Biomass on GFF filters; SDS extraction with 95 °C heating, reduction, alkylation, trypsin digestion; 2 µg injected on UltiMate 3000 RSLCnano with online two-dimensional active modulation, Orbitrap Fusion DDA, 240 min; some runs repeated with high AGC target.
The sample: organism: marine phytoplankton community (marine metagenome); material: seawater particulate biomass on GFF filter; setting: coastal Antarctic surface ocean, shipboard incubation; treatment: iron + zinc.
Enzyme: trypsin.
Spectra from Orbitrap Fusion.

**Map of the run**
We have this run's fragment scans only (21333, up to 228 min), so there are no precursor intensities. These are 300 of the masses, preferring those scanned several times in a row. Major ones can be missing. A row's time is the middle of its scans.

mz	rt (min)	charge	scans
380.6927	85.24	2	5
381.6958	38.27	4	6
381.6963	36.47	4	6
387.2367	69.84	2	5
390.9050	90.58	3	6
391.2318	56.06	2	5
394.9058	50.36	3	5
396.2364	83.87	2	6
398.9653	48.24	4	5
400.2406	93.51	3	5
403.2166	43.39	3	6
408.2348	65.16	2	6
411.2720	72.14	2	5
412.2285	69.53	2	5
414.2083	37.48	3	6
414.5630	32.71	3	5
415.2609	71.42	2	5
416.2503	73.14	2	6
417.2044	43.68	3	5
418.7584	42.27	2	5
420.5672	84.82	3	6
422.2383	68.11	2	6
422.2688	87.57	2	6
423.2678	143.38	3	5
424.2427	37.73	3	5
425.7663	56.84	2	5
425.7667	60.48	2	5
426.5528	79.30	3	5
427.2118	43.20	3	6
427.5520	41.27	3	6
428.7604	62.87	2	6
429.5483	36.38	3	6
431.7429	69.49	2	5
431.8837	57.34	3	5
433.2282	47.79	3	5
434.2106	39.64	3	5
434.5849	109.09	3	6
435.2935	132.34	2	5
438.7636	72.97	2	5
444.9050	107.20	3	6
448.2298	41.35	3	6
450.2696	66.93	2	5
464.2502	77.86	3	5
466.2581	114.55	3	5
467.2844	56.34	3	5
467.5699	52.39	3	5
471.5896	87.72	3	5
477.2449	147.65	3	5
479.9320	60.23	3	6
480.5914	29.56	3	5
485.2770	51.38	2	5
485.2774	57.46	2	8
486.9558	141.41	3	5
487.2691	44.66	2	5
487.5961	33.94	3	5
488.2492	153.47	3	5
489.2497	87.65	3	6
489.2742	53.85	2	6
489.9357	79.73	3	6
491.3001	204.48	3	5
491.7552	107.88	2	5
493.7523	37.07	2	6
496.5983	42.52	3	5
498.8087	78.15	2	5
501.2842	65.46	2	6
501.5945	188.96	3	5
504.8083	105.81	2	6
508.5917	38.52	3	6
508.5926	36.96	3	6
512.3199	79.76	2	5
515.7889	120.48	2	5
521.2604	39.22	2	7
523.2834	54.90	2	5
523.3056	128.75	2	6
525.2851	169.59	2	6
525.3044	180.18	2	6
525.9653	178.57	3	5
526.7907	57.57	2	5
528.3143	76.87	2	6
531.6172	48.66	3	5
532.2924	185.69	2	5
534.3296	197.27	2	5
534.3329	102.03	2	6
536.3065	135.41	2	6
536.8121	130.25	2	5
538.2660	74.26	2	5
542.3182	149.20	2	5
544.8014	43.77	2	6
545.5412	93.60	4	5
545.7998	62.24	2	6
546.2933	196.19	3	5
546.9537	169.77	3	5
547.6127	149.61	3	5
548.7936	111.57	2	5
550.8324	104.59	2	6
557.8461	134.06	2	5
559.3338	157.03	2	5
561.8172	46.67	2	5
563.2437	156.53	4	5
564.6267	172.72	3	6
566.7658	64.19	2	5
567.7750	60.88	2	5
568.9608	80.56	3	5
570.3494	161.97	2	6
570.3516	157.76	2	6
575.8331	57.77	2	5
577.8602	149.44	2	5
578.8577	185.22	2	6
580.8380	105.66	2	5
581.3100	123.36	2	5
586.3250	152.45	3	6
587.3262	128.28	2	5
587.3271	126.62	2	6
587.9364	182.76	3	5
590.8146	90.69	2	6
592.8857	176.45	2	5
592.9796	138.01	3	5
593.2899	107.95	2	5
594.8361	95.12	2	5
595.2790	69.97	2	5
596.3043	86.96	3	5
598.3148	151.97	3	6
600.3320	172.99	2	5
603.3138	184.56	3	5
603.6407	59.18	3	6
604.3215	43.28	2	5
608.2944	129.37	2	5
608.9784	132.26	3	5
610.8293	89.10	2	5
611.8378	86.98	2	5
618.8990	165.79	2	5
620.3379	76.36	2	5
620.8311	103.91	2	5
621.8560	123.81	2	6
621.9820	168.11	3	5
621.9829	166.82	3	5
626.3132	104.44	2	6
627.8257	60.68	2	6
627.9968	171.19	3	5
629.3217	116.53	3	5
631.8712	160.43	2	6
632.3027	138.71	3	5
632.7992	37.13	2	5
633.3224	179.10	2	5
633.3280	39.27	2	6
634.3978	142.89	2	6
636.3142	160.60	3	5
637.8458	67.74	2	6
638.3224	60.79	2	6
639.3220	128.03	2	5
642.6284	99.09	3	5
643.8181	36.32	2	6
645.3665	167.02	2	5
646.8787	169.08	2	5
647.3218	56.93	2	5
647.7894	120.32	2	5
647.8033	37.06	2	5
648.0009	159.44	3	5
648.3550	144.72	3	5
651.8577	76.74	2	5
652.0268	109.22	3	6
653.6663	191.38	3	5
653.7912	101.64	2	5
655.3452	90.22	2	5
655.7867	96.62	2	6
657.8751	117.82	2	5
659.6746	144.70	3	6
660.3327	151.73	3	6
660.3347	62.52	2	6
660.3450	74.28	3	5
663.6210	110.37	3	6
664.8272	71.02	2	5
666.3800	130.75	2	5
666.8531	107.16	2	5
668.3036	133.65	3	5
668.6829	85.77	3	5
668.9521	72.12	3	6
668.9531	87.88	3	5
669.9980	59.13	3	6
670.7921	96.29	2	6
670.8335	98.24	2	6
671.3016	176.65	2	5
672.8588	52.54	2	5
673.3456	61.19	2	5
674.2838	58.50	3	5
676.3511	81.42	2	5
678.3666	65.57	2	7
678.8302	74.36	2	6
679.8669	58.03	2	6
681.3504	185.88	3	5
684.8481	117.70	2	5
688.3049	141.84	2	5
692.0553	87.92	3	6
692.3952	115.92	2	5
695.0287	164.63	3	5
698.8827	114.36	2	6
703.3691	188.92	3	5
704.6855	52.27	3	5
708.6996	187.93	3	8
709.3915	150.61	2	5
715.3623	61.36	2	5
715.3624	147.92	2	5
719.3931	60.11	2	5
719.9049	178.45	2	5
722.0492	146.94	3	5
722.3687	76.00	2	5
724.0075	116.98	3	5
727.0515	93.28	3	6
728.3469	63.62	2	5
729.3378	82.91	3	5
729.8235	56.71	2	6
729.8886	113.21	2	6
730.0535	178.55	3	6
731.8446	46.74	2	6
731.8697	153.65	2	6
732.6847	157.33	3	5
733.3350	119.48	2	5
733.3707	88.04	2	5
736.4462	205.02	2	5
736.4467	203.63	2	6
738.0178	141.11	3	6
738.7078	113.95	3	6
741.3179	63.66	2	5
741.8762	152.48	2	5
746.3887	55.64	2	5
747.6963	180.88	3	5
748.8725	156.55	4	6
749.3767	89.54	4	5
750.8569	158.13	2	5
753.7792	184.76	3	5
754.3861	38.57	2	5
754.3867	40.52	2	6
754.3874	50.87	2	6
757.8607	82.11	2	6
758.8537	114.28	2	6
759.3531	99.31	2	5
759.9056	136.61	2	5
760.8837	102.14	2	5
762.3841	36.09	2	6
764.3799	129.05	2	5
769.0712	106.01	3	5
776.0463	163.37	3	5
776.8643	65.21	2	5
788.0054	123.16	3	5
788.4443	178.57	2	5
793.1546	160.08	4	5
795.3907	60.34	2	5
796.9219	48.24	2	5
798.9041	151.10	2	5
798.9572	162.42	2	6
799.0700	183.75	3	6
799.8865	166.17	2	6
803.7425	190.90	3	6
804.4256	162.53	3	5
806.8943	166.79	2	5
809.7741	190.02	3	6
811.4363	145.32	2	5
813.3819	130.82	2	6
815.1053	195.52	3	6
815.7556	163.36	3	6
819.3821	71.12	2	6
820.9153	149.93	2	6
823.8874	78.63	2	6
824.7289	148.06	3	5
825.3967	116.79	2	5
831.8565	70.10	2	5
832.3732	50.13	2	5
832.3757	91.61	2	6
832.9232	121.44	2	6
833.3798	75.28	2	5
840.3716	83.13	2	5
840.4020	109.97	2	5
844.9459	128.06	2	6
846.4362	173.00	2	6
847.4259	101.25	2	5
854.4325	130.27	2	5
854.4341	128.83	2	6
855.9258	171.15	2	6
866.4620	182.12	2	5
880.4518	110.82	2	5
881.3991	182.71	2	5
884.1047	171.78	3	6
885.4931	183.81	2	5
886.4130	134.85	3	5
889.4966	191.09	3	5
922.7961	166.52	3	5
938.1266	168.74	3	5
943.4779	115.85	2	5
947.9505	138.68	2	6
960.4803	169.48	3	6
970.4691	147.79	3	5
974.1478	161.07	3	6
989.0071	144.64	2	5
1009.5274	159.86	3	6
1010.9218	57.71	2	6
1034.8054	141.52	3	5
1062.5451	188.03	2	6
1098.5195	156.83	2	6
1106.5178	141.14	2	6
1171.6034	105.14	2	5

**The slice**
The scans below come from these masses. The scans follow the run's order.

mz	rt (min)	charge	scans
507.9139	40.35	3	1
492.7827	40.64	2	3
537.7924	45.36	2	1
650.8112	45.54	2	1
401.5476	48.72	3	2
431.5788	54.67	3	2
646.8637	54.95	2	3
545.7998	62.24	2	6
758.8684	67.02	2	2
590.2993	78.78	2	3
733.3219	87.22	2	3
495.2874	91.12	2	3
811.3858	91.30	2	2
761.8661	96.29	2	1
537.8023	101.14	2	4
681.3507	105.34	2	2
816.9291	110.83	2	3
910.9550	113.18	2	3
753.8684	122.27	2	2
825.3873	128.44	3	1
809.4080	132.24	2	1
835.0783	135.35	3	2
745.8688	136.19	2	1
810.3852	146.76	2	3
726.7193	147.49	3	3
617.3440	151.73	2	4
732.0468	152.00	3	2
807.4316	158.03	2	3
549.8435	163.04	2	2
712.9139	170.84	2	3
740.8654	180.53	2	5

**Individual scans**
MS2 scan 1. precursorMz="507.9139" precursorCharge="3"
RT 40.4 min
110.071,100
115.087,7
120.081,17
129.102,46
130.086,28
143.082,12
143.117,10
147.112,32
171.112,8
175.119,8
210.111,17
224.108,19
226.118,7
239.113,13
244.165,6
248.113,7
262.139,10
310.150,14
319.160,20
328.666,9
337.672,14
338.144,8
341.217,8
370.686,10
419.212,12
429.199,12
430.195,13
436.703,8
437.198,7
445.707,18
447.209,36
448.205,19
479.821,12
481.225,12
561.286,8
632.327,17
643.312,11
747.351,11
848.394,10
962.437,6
Best match: HTAHLNTDALEGDK (firm)
What each peak is:
147.112 y1+ +K
262.139 y2+ +D
319.160 y3+ +G
448.205 y4+ +E
561.286 y5+ +L
632.327 y6+ +A
747.351 y7+ +D
848.394 y8+ +T
962.437 y9+ +N
239.113 b2+ +HT
310.150 b3+ +A
447.209 b4+ +H
224.108 b4++
337.672 b6++ +LN
445.707 b8++ +TD
481.225 b9++ +A
129.102 y1-H2O+
130.086 y1-NH3+
430.195 y4-H2O+
429.199 b4-H2O+
328.666 b6-H2O++
436.703 b8-H2O++
437.198 b8-NH3++
419.212 a4+
110.071 imm H

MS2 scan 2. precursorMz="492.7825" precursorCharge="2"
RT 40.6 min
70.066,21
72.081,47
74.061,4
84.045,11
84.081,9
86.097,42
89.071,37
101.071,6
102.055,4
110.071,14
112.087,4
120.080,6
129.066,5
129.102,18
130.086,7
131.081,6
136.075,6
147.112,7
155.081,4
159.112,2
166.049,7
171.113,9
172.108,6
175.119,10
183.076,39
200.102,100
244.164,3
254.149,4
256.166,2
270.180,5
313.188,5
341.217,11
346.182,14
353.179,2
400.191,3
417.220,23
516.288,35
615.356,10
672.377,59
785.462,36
Best match: AQIGVVAGGGR (firm)
What each peak is:
175.119 y1+ +R
346.182 y4+ +GGG
417.220 y5+ +A
516.288 y6+ +V
615.356 y7+ +V
672.377 y8+ +G
785.462 y9+ +I
200.102 b2+ +AQ
313.188 b3+ +I
400.191 y5-NH3+
183.076 b2-NH3+
353.179 b4-NH3+
172.108 a2+
129.066 internal-AG
171.113 internal-IG
256.166 internal-GVV
270.180 internal-IGV
72.081 imm V
84.045 imm Q-NH3
86.097 imm L/I
101.071 imm Q
112.087 imm R-NH3

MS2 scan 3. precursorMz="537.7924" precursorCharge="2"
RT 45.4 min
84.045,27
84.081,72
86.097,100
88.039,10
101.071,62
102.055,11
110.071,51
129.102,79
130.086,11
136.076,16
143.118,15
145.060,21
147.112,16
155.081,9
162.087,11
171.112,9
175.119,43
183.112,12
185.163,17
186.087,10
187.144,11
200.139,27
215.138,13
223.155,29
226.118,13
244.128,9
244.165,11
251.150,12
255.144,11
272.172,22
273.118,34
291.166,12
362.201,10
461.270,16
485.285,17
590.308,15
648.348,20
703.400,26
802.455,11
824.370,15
Best match: SGQVLEVAGSK (firm)
What each peak is:
147.112 y1+ +K
291.166 y3+ +GS
362.201 y4+ +A
461.270 y5+ +V
590.308 y6+ +E
703.400 y7+ +L
802.455 y8+ +V
145.060 b2+ +SG
273.118 b3+ +Q
129.102 y1-H2O+
130.086 y1-NH3+
84.045 imm E-H2O
84.081 imm K-NH3
86.097 imm L/I
101.071 imm Q
102.055 imm E

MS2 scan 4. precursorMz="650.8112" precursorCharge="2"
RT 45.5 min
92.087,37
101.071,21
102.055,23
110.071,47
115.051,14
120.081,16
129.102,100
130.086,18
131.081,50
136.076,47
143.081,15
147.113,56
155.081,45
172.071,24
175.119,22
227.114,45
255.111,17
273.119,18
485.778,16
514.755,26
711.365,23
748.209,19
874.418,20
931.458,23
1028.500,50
Best match: GGGTPGYATYGATK (firm)
What each peak is:
147.113 y1+ +K
711.365 y7+
931.458 y9+ +GY
1028.500 y10+ +P
514.755 y10++
115.051 b2+ +GG
172.071 b3+ +G
273.119 b4+ +T
129.102 y1-H2O+
130.086 y1-NH3+
255.111 b4-H2O+
155.081 internal-PG
136.076 imm Y

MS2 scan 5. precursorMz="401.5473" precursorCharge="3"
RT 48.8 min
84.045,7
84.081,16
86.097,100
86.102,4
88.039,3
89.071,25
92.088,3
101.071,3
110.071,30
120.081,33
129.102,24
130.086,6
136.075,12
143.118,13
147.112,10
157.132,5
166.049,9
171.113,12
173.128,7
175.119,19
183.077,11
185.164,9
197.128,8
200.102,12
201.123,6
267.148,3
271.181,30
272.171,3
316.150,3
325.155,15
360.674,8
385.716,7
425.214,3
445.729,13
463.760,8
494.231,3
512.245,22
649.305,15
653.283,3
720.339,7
Best match: AQLGLAHSYSR (firm)
What each peak is:
175.119 y1+ +R
425.214 y3+ +YS
512.245 y4+ +S
649.305 y5+ +H
325.155 y5++
720.339 y6+ +A
360.674 y6++
445.729 y8++ +GL
200.102 b2+ +AQ
494.231 y4-H2O+
316.150 y5-H2O++
183.077 b2-NH3+
143.118 internal-LG-CO
171.113 internal-LG
84.045 imm Q-NH3
86.097 imm L/I
101.071 imm Q
110.071 imm H
136.075 imm Y

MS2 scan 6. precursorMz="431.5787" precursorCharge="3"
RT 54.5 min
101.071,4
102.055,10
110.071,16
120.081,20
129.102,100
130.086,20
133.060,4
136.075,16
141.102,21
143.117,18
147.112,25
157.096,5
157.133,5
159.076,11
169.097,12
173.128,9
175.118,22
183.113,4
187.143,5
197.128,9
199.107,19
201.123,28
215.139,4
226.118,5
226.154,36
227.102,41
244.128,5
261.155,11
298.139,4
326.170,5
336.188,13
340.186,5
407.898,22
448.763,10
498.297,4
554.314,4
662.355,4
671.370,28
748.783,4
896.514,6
Best match: APEVPKPELANK (firm)
What each peak is:
147.112 y1+ +K
261.155 y2+ +N
671.370 y6+
336.188 y6++
896.514 y8+ +PK
448.763 y8++
498.297 y9++ +V
407.898 y11+++ +PE
169.097 b2+ +AP
298.139 b3+ +E
129.102 y1-H2O+
130.086 y1-NH3+
244.128 y2-NH3+
141.102 a2+
326.170 internal-PEV
340.186 internal-PEL
102.055 imm E

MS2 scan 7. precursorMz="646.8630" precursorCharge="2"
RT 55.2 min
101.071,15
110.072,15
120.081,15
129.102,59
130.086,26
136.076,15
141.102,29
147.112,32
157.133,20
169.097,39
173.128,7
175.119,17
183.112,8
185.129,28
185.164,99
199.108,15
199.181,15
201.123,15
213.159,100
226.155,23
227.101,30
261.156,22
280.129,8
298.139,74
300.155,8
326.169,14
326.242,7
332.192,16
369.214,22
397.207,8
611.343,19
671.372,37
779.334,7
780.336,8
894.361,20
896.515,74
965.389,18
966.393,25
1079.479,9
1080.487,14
Same neutral mass as scan 6, in a different charge state. The peaks in common include that scan's b2+, b3+, y1+, y2+, y6+ and y8+.
Best match: APEVPKPELANK (firm)
What each peak is:
147.112 y1+ +K
261.156 y2+ +N
332.192 y3+ +A
671.372 y6+ +PEL
896.515 y8+ +PK
611.343 y11++ +PEV
169.097 b2+ +AP
298.139 b3+ +E
397.207 b4+ +V
129.102 y1-H2O+
130.086 y1-NH3+
280.129 b3-H2O+
141.102 a2+
369.214 a4+
326.169 internal-PEV

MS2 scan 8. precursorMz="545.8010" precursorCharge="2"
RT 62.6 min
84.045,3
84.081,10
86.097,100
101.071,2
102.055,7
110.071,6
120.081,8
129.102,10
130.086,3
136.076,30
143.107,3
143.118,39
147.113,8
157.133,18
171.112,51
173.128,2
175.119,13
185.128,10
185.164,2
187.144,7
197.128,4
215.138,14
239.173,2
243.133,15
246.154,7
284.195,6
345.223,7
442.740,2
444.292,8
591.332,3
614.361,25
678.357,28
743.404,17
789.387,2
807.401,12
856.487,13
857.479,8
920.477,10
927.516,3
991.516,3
Best match: VALESM(+15.99)VVAR (firm)
What each peak is:
175.119 y1+ +R
246.154 y2+ +A
345.223 y3+ +V
444.292 y4+ +V
678.357 y6+ +SM(+15.99)
807.401 y7+ +E
920.477 y8+ +L
991.516 y9+ +A
171.112 b2+ +VA
284.195 b3+ +L
614.361 y6-CH4SO+
743.404 y7-CH4SO+
789.387 y7-H2O+
856.487 y8-CH4SO+
143.118 a2+
157.133 internal-AL-CO
185.128 internal-AL
215.138 internal-LE-CO
243.133 internal-LE
84.045 imm E-H2O
86.097 imm L/I
102.055 imm E

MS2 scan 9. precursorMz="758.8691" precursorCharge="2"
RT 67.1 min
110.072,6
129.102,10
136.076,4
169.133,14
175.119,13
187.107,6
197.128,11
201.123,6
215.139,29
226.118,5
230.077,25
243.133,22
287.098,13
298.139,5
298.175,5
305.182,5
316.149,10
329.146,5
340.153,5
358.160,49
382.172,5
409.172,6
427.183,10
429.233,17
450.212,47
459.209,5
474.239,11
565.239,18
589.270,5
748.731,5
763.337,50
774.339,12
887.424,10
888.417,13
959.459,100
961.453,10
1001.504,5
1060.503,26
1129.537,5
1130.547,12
Best match: IEDVTPVPTDC(+71.04)TR (fair)
What each peak is:
175.119 y1+ +R
450.212 y3+ +C(+71.04)T
565.239 y4+ +D
763.337 y6+ +PT
382.172 y6++
959.459 y8+ +PV
1060.503 y9+ +T
243.133 b2+ +IE
358.160 b3+ +D
340.153 b3-H2O+
215.139 a2+
169.133 internal-PV-CO
197.128 internal-PV
201.123 internal-VT
298.139 internal-DVT-H2O
298.175 internal-VTP
316.149 internal-DVT

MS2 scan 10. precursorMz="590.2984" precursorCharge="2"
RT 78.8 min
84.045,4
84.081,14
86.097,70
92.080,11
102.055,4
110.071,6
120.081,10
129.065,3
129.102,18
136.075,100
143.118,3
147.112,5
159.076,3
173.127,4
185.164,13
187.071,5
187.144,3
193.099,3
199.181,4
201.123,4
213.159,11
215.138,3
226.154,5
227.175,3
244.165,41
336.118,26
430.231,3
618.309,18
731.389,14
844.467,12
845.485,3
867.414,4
Best match: STM(+15.99)ILDNEIK (fair)
What each peak is:
147.112 y1+ +K
618.309 y5+
731.389 y6+ +L
844.467 y7+ +I
336.118 b3+ +STM(+15.99)
129.102 y1-H2O+
84.045 imm E-H2O
84.081 imm K-NH3
86.097 imm L/I
102.055 imm E

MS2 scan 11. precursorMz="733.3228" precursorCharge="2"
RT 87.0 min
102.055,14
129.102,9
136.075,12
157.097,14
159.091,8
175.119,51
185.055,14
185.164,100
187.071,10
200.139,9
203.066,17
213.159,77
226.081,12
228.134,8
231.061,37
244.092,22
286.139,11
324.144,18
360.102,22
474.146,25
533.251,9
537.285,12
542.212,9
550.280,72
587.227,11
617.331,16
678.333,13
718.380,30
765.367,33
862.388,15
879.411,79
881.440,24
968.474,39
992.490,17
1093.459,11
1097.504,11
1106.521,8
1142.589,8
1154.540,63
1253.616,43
Best match: DDENINSQPFMR (firm)
What each peak is:
175.119 y1+ +R
550.280 y4+ +PFM
678.333 y5+ +Q
765.367 y6+ +S
879.411 y7+ +N
992.490 y8+ +I
1106.521 y9+ +N
231.061 b2+ +DD
360.102 b3+ +E
474.146 b4+ +N
587.227 b5+ +I
533.251 y4-NH3+
862.388 y7-NH3+
203.066 a2+
200.139 internal-NI-CO
226.081 internal-EN-H2O
228.134 internal-NI
244.092 internal-EN
102.055 imm E

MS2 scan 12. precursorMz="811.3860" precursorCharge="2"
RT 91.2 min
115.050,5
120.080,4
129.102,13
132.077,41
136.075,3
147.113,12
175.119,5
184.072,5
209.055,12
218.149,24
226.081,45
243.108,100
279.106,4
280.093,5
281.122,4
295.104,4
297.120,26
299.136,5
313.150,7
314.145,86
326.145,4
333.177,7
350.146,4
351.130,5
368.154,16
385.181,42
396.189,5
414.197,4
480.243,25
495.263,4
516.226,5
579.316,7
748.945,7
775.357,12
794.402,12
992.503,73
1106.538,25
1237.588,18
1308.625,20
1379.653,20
Best match: none found

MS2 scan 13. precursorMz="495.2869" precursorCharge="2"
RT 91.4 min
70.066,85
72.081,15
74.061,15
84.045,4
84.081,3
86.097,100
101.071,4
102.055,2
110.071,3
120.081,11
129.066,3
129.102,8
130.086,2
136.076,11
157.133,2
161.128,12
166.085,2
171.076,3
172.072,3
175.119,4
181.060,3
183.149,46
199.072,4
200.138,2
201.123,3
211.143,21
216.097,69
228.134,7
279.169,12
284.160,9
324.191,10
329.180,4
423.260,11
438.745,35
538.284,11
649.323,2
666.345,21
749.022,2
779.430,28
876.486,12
Best match: LPLQDIYK (good)
What each peak is:
423.260 y3+ +IYK
538.284 y4+ +D
666.345 y5+ +Q
779.430 y6+ +L
876.486 y7+ +P
438.745 y7++
211.143 b2+ +LP
129.102 y1-H2O+
130.086 y1-NH3+
649.323 y5-NH3+
183.149 a2+
70.066 imm P
84.045 imm Q-NH3
84.081 imm K-NH3
86.097 imm L/I
101.071 imm Q
136.076 imm Y

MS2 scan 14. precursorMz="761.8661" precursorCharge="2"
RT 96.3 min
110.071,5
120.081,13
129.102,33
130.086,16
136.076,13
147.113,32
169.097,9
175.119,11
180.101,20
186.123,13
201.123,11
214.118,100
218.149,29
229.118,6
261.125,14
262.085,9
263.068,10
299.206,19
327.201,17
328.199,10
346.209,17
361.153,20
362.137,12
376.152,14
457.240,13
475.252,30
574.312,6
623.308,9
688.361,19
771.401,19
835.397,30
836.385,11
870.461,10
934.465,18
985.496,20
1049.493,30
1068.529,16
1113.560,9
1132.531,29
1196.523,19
Best match: GGVIM(+15.99)DVM(+15.99)NVEQAK (firm)
What each peak is:
147.113 y1+ +K
218.149 y2+ +A
346.209 y3+ +Q
475.252 y4+ +E
574.312 y5+ +V
688.361 y6+ +N
835.397 y7+ +M(+15.99)
934.465 y8+ +V
1049.493 y9+ +D
1196.523 y10+ +M(+15.99)
214.118 b3+ +GGV
327.201 b4+ +I
129.102 y1-H2O+
130.086 y1-NH3+
201.123 y2-NH3+
328.199 y3-H2O+
457.240 y4-H2O+
771.401 y7-CH4SO+
870.461 y8-CH4SO+
985.496 y9-CH4SO+
1132.531 y10-CH4SO+
186.123 a3+
299.206 a4+
229.118 internal-VE
261.125 internal-IM(+15.99)
262.085 internal-M(+15.99)N
263.068 internal-M(+15.99)D
361.153 internal-VM(+15.99)N
362.137 internal-M(+15.99)DV
376.152 internal-IM(+15.99)D

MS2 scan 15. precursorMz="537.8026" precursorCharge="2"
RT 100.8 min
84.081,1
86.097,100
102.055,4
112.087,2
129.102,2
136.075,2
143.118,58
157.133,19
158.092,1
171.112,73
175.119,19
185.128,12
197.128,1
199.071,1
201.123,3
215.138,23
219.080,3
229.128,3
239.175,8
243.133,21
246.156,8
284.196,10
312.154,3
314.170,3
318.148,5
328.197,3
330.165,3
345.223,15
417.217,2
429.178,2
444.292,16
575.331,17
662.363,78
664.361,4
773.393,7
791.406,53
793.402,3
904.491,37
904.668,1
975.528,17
Relative to scan 8, this peptide measures about 16.00 Da lighter. Recurring here: that scan's b2+, b3+, y1+, y2+, y3+ and y4+. Shifted by that mass: that scan's y6+ to 662.363, y7+ to 791.406, y8+ to 904.491, y9+ to 975.528.
Best match: VALESMVVAR (firm)
What each peak is:
175.119 y1+ +R
246.156 y2+ +A
345.223 y3+ +V
444.292 y4+ +V
575.331 y5+ +M
662.363 y6+ +S
791.406 y7+ +E
904.491 y8+ +L
975.528 y9+ +A
171.112 b2+ +VA
284.196 b3+ +L
158.092 y1-NH3+
229.128 y2-NH3+
328.197 y3-NH3+
773.393 y7-H2O+
143.118 a2+
157.133 internal-AL-CO
185.128 internal-AL
215.138 internal-LE-CO
219.080 internal-SM
243.133 internal-LE
312.154 internal-LES-H2O
314.170 internal-ALE
318.148 internal-SMV
330.165 internal-LES
417.217 internal-SMVV
86.097 imm L/I
102.055 imm E
112.087 imm R-NH3

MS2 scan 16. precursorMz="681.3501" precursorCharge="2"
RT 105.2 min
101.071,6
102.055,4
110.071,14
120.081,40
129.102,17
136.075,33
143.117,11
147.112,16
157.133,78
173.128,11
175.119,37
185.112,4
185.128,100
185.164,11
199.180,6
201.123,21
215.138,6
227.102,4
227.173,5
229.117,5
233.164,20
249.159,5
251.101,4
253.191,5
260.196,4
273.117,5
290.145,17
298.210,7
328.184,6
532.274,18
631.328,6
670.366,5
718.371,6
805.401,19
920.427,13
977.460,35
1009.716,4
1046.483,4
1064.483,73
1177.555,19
Best match: ALLSGDSSVLEDR (firm)
What each peak is:
175.119 y1+ +R
290.145 y2+ +D
532.274 y4+ +LE
718.371 y6+ +SV
805.401 y7+ +S
920.427 y8+ +D
977.460 y9+ +G
1064.483 y10+ +S
1177.555 y11+ +L
185.128 b2+ +AL
298.210 b3+ +L
273.117 y2-NH3+
1046.483 y10-H2O+
157.133 a2+
173.128 internal-LS-CO
199.180 internal-LL-CO
201.123 internal-LS
227.173 internal-LL
102.055 imm E

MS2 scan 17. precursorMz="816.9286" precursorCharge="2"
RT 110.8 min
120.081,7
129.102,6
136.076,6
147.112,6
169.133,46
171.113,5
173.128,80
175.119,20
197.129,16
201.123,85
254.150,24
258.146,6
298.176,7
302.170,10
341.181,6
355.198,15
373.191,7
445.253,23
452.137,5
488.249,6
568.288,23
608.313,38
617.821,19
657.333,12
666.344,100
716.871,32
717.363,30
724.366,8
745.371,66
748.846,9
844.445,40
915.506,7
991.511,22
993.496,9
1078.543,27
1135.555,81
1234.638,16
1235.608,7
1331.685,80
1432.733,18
Best match: SITPVGSFVHYGNVR (firm)
What each peak is:
175.119 y1+ +R
445.253 y4+ +GNV
608.313 y5+ +Y
745.371 y6+ +H
844.445 y7+ +V
991.511 y8+ +F
1078.543 y9+ +S
1135.555 y10+ +G
568.288 y10++
1234.638 y11+ +V
617.821 y11++
1331.685 y12+ +P
666.344 y12++
1432.733 y13+ +T
716.871 y13++
201.123 b2+ +SI
302.170 b3+ +T
657.333 y12-H2O++
173.128 a2+
169.133 internal-PV-CO
197.129 internal-PV
254.150 internal-PVG
298.176 internal-TPV
341.181 internal-PVGS
355.198 internal-TPVG
488.249 internal-PVGSF
120.081 imm F
136.076 imm Y

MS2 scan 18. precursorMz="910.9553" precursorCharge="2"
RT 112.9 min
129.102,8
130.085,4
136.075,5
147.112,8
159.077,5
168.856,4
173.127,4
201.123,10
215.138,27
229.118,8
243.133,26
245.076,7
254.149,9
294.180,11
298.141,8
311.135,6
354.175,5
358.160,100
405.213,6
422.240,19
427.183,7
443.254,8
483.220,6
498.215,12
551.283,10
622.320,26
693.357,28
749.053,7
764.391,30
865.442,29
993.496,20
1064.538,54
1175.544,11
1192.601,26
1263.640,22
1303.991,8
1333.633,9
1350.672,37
Best match: IEDLSAQAQTAAAEQFK (firm)
What each peak is:
147.112 y1+ +K
294.180 y2+ +F
422.240 y3+ +Q
551.283 y4+ +E
622.320 y5+ +A
693.357 y6+ +A
764.391 y7+ +A
865.442 y8+ +T
993.496 y9+ +Q
1064.538 y10+ +A
1192.601 y11+ +Q
1263.640 y12+ +A
1350.672 y13+ +S
243.133 b2+ +IE
358.160 b3+ +D
129.102 y1-H2O+
130.085 y1-NH3+
405.213 y3-NH3+
1333.633 y13-NH3+
215.138 a2+
159.077 internal-SA
173.127 internal-LS-CO
201.123 internal-LS
229.118 internal-DL
245.076 internal-ED

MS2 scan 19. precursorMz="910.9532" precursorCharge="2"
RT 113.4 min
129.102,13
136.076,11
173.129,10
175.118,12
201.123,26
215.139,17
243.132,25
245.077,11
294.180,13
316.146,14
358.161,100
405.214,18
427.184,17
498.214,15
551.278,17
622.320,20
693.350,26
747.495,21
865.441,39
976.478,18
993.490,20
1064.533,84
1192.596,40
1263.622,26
Same precursor as scan 18. Recurring here: scan 18's y4+, y5+, y6+, y8+, y9+, y10+, y11+ and y12+.
Best match: IEDLSAQAQTAAAEQFK (firm)
What each peak is:
294.180 y2+ +FK
551.278 y4+ +EQ
622.320 y5+ +A
693.350 y6+ +A
865.441 y8+ +TA
993.490 y9+ +Q
1064.533 y10+ +A
1192.596 y11+ +Q
1263.622 y12+ +A
243.132 b2+ +IE
358.161 b3+ +D
129.102 y1-H2O+
405.214 y3-NH3+
976.478 y9-NH3+
215.139 a2+
173.129 internal-LS-CO
201.123 internal-LS
245.077 internal-ED

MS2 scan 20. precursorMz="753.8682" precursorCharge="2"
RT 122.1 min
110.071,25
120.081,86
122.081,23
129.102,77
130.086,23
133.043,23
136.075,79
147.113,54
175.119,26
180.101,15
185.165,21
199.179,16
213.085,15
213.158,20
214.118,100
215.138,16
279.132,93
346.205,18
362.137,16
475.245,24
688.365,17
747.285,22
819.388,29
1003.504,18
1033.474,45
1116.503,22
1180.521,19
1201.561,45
Compared with scan 14, this peptide measures about 16.00 Da lighter. Recurring here: scan 14's b3+, y1+, y3+, y4+ and y6+. Shifted by that mass: scan 14's y10+ to 1180.521.
Best match: GGVIM(+15.99)DVMNVEQAK (good) or GGVIMDVM(+15.99)NVEQAK (speculative)
Same sequence; the site is what is uncertain.
What each peak is (top candidate):
147.113 y1+ +K
346.205 y3+ +QA
475.245 y4+ +E
688.365 y6+ +NV
1180.521 y10+
214.118 b3+ +GGV
819.388 b8+
129.102 y1-H2O+
130.086 y1-NH3+
362.137 internal-M(+15.99)DV

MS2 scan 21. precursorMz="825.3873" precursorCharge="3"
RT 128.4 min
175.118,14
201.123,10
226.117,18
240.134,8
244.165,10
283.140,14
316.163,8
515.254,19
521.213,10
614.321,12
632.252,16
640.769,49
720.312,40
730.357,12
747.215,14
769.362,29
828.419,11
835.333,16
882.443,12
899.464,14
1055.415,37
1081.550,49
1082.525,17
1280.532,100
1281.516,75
Best match: LANAHDFIQALPQGYDAQC(+57.02)GER (good)
What each peak is:
175.118 y1+ +R
521.213 y4+ +C(+57.02)GE
720.312 y6+ +AQ
835.333 y7+ +D
1055.415 y9+ +GY
1280.532 y11+ +PQ
640.769 y11++
769.362 b7+
882.443 b8+ +I
1081.550 b10+ +QA
632.252 y5-NH3+
730.357 b14-NH3++
226.117 internal-PQ
283.140 internal-PQG

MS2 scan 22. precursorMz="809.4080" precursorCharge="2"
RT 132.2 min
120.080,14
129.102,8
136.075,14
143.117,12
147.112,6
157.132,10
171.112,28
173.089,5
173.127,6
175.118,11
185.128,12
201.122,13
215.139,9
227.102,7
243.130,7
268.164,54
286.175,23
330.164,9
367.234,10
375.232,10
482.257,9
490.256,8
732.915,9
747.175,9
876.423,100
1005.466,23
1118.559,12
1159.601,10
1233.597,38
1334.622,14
Best match: AVLTDLEPGTM(+15.99)DAIR (firm)
What each peak is:
175.118 y1+ +R
876.423 y8+
1005.466 y9+ +E
1118.559 y10+ +L
1233.597 y11+ +D
1334.622 y12+ +T
171.112 b2+ +AV
367.234 b4-H2O+
482.257 b5-H2O+
143.117 a2+
157.132 internal-AI-CO
185.128 internal-AI
215.139 internal-LT
227.102 internal-EP
330.164 internal-LTD

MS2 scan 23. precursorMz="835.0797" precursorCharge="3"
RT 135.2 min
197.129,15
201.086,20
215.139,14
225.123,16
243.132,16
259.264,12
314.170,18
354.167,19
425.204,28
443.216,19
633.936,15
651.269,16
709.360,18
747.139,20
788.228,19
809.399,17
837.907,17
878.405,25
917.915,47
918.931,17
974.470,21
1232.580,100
Best match: ELEALIC(+57.02)GAEGKPGSIGGLAGEC(+57.02)SK (good)
What each peak is:
651.269 y6+
878.405 y9+ +GGL
1232.580 y13+
709.360 y15++ +GK
809.399 y17++ +AE
837.907 y18++ +G
917.915 y19++ +C(+57.02)
974.470 y20++ +I
243.132 b2+ +EL
443.216 b4+ +EA
225.123 b2-H2O+
354.167 b3-H2O+
425.204 b4-H2O+
215.139 a2+
201.086 internal-EA
314.170 internal-LEA

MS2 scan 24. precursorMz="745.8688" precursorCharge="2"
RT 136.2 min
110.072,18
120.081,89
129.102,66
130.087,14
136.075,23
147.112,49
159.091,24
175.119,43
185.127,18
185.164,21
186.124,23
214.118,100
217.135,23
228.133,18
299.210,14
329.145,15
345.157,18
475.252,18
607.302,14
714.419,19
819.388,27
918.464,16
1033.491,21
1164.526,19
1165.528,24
Compared with scan 20, this peptide measures about 16.00 Da lighter. Shared peaks include scan 20's b3+, y1+ and y4+. Moved by the same mass: scan 20's y10+ to 1164.526.
Best match: GGVIMDVMNVEQAK (firm)
What each peak is:
147.112 y1+ +K
475.252 y4+ +EQA
819.388 y7+ +MNV
918.464 y8+ +V
1033.491 y9+ +D
1164.526 y10+ +M
214.118 b3+ +GGV
129.102 y1-H2O+
130.087 y1-NH3+
186.124 a3+
329.145 internal-EQA
345.157 internal-VMN
1165.528 y10+ 13C

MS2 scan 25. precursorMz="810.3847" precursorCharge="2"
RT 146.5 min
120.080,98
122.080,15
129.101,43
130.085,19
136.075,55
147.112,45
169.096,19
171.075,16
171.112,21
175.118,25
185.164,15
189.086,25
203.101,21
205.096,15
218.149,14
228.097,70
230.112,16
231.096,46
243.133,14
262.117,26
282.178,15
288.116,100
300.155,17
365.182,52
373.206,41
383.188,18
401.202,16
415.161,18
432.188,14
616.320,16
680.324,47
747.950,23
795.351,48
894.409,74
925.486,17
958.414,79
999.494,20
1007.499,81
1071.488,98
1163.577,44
Best match: unassigned

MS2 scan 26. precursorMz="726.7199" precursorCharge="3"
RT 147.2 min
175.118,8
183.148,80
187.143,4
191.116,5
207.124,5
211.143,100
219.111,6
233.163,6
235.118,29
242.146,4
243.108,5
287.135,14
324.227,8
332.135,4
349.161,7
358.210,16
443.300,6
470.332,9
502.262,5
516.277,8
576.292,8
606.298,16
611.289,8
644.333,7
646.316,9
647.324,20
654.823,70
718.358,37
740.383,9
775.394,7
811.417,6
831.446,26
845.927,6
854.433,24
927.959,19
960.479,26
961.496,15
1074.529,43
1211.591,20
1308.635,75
Best match: IPLFSAAGLPHNEIAAQIC(+57.02)R (good) or IPIFSAAGLPHNEIAAQIC(+57.02)R (speculative)
The I/L forms fit the peaks equally well.
What each peak is (top candidate):
175.118 y1+ +R
576.292 y4+ +QIC(+57.02)
647.324 y5+ +A
718.358 y6+ +A
831.446 y7+ +I
960.479 y8+ +E
1074.529 y9+ +N
1211.591 y10+ +H
606.298 y10++
1308.635 y11+ +P
654.823 y11++
775.394 y14++ +AGL
854.433 y16++ +SA
927.959 y17++ +F
211.143 b2+ +IP
324.227 b3+ +L
646.316 y11-NH3++
845.927 y16-NH3++
183.148 a2+
207.124 internal-PH-CO
235.118 internal-PH
242.146 internal-QI
287.135 internal-SAAG
349.161 internal-PHN
358.210 internal-PLF
516.277 internal-PLFSA

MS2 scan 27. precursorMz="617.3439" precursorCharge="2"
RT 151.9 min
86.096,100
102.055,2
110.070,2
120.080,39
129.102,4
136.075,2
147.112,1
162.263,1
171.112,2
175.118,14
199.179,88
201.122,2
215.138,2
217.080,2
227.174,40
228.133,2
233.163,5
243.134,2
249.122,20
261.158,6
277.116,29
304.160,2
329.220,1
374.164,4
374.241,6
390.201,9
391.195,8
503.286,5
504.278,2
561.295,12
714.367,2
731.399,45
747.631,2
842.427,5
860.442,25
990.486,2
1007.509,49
Best match: LLFELGGISER (fair)
What each peak is:
175.118 y1+ +R
304.160 y2+ +E
391.195 y3+ +S
504.278 y4+ +I
561.295 y5+ +G
731.399 y7+ +LG
860.442 y8+ +E
1007.509 y9+ +F
227.174 b2+ +LL
374.241 b3+ +F
503.286 b4+ +E
374.164 y3-NH3+
842.427 y8-H2O+
990.486 y9-NH3+
199.179 a2+
171.112 internal-LG
201.122 internal-IS
215.138 internal-EL-CO
217.080 internal-SE
228.133 internal-LGG
233.163 internal-LF-CO
243.134 internal-EL
249.122 internal-FE-CO
261.158 internal-LF
277.116 internal-FE
390.201 internal-LFE
86.096 imm L/I
102.055 imm E
120.080 imm F

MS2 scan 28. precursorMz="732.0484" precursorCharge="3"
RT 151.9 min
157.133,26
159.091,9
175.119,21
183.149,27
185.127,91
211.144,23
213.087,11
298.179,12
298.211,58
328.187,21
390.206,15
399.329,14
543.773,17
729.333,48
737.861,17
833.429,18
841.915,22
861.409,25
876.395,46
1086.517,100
Best match: LAIVDPLSGNQPLFSHDNTR (good)
What each peak is:
175.119 y1+ +R
390.206 y3+ +NT
729.333 y6+ +SHD
876.395 y7+ +F
1086.517 y9+ +PL
543.773 y9++
841.915 y15++
185.127 b2+ +LA
298.211 b3+ +I
157.133 a2+
183.149 internal-PL-CO
211.144 internal-PL
213.087 internal-DP
328.187 internal-IVD

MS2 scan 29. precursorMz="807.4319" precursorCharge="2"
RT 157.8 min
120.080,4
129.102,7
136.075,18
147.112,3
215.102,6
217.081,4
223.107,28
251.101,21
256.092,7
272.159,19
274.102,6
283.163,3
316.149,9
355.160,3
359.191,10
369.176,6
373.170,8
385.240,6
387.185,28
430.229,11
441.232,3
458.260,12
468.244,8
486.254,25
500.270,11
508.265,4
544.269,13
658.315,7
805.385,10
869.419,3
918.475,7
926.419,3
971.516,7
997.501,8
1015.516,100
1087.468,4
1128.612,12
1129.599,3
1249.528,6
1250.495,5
Best match: VDTGLIPLFNGGPGEK (firm)
What each peak is:
147.112 y1+ +K
430.229 y4+ +PGE
544.269 y6+ +GG
658.315 y7+ +N
805.385 y8+ +F
918.475 y9+ +L
1015.516 y10+ +P
508.265 y10++
1128.612 y11+ +I
215.102 b2+ +VD
316.149 b3+ +T
373.170 b4+ +G
486.254 b5+ +L
129.102 y1-H2O+
997.501 y10-H2O+
355.160 b4-H2O+
468.244 b5-H2O+
458.260 a5+
217.081 internal-DT
256.092 internal-DTG-H2O
272.159 internal-TGL
274.102 internal-DTG
385.240 internal-TGLI
387.185 internal-DTGL
120.080 imm F

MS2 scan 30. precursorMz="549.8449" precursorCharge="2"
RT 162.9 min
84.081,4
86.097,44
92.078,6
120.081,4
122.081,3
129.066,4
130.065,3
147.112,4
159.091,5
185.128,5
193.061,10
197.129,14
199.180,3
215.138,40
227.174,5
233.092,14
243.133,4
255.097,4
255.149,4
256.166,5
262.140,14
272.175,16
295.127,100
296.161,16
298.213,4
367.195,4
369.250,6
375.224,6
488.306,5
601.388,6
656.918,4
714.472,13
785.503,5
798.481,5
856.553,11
Best match: EIAALLLIDK (good)
What each peak is:
147.112 y1+ +K
262.140 y2+ +D
375.224 y3+ +I
488.306 y4+ +L
601.388 y5+ +L
714.472 y6+ +L
785.503 y7+ +A
856.553 y8+ +A
243.133 b2+ +EI
296.161 b3-H2O+
367.195 b4-H2O+
215.138 a2+
185.128 internal-IA
199.180 internal-LL-CO
227.174 internal-LL
256.166 internal-IAA
298.213 internal-ALL
369.250 internal-IAAL
84.081 imm K-NH3
86.097 imm L/I

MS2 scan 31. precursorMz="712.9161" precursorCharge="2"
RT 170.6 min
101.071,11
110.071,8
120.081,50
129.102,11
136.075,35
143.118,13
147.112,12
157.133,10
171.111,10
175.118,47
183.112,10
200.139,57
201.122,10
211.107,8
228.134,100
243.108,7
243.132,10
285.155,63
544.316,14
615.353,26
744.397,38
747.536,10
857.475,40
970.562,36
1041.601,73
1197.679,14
Best match: NLGVALLEAGLAQR (firm)
What each peak is:
175.118 y1+ +R
544.316 y5+
615.353 y6+ +A
744.397 y7+ +E
857.475 y8+ +L
970.562 y9+ +L
1041.601 y10+ +A
1197.679 y12+ +GV
228.134 b2+ +NL
285.155 b3+ +G
211.107 b2-NH3+
200.139 a2+
143.118 internal-LG-CO
171.111 internal-LG
243.132 internal-LE
101.071 imm Q

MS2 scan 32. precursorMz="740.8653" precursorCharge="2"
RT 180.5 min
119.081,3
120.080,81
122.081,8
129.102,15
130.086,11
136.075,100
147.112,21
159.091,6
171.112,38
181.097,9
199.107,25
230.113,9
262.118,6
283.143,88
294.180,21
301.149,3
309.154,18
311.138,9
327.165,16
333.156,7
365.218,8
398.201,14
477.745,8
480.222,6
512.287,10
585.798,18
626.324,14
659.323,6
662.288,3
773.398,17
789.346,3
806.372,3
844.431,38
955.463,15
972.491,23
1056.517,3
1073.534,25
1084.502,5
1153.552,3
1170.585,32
Best match: YFPTQAFNFAFK (firm)
What each peak is:
147.112 y1+ +K
294.180 y2+ +F
365.218 y3+ +A
512.287 y4+ +F
626.324 y5+ +N
773.398 y6+ +F
844.431 y7+ +A
972.491 y8+ +Q
1073.534 y9+ +T
1170.585 y10+ +P
585.798 y10++
659.323 y11++ +F
311.138 b2+ +YF
129.102 y1-H2O+
130.086 y1-NH3+
955.463 y8-NH3+
1056.517 y9-NH3+
1153.552 y10-NH3+
283.143 a2+
171.112 internal-PT-CO
181.097 internal-PT-H2O
199.107 internal-PT
230.113 internal-TQ
262.118 internal-FN
301.149 internal-TQA
309.154 internal-PTQ-H2O
327.165 internal-PTQ
333.156 internal-AFN
398.201 internal-PTQA
480.222 internal-AFNF
120.080 imm F
136.075 imm Y

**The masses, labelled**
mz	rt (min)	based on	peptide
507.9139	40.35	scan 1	HTAHLNTDALEGDK
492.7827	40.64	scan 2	AQIGVVAGGGR
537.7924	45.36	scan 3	SGQVLEVAGSK
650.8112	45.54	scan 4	GGGTPGYATYGATK
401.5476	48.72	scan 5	AQLGLAHSYSR
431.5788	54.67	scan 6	APEVPKPELANK
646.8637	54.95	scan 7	APEVPKPELANK
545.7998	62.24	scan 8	VALESM(+15.99)VVAR
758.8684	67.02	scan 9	IEDVTPVPTDC(+71.04)TR (uncertain)
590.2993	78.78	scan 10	STM(+15.99)ILDNEIK (uncertain)
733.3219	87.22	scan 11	DDENINSQPFMR
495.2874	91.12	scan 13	LPLQDIYK
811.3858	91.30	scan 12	not assigned
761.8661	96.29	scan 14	GGVIM(+15.99)DVM(+15.99)NVEQAK
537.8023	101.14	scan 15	VALESMVVAR
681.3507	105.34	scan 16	ALLSGDSSVLEDR
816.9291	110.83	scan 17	SITPVGSFVHYGNVR
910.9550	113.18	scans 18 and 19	IEDLSAQAQTAAAEQFK
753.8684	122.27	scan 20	GGVIM(+15.99)DVMNVEQAK (site uncertain)
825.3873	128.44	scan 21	LANAHDFIQALPQGYDAQC(+57.02)GER
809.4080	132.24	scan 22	AVLTDLEPGTM(+15.99)DAIR
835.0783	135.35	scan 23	ELEALIC(+57.02)GAEGKPGSIGGLAGEC(+57.02)SK
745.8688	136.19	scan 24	GGVIMDVMNVEQAK
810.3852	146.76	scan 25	not assigned
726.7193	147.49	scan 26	IPLFSAAGLPHNEIAAQIC(+57.02)R
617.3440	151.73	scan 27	LLFELGGISER (uncertain)
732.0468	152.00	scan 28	LAIVDPLSGNQPLFSHDNTR
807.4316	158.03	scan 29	VDTGLIPLFNGGPGEK
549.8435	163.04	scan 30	EIAALLLIDK
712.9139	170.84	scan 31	NLGVALLEAGLAQR
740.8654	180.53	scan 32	YFPTQAFNFAFK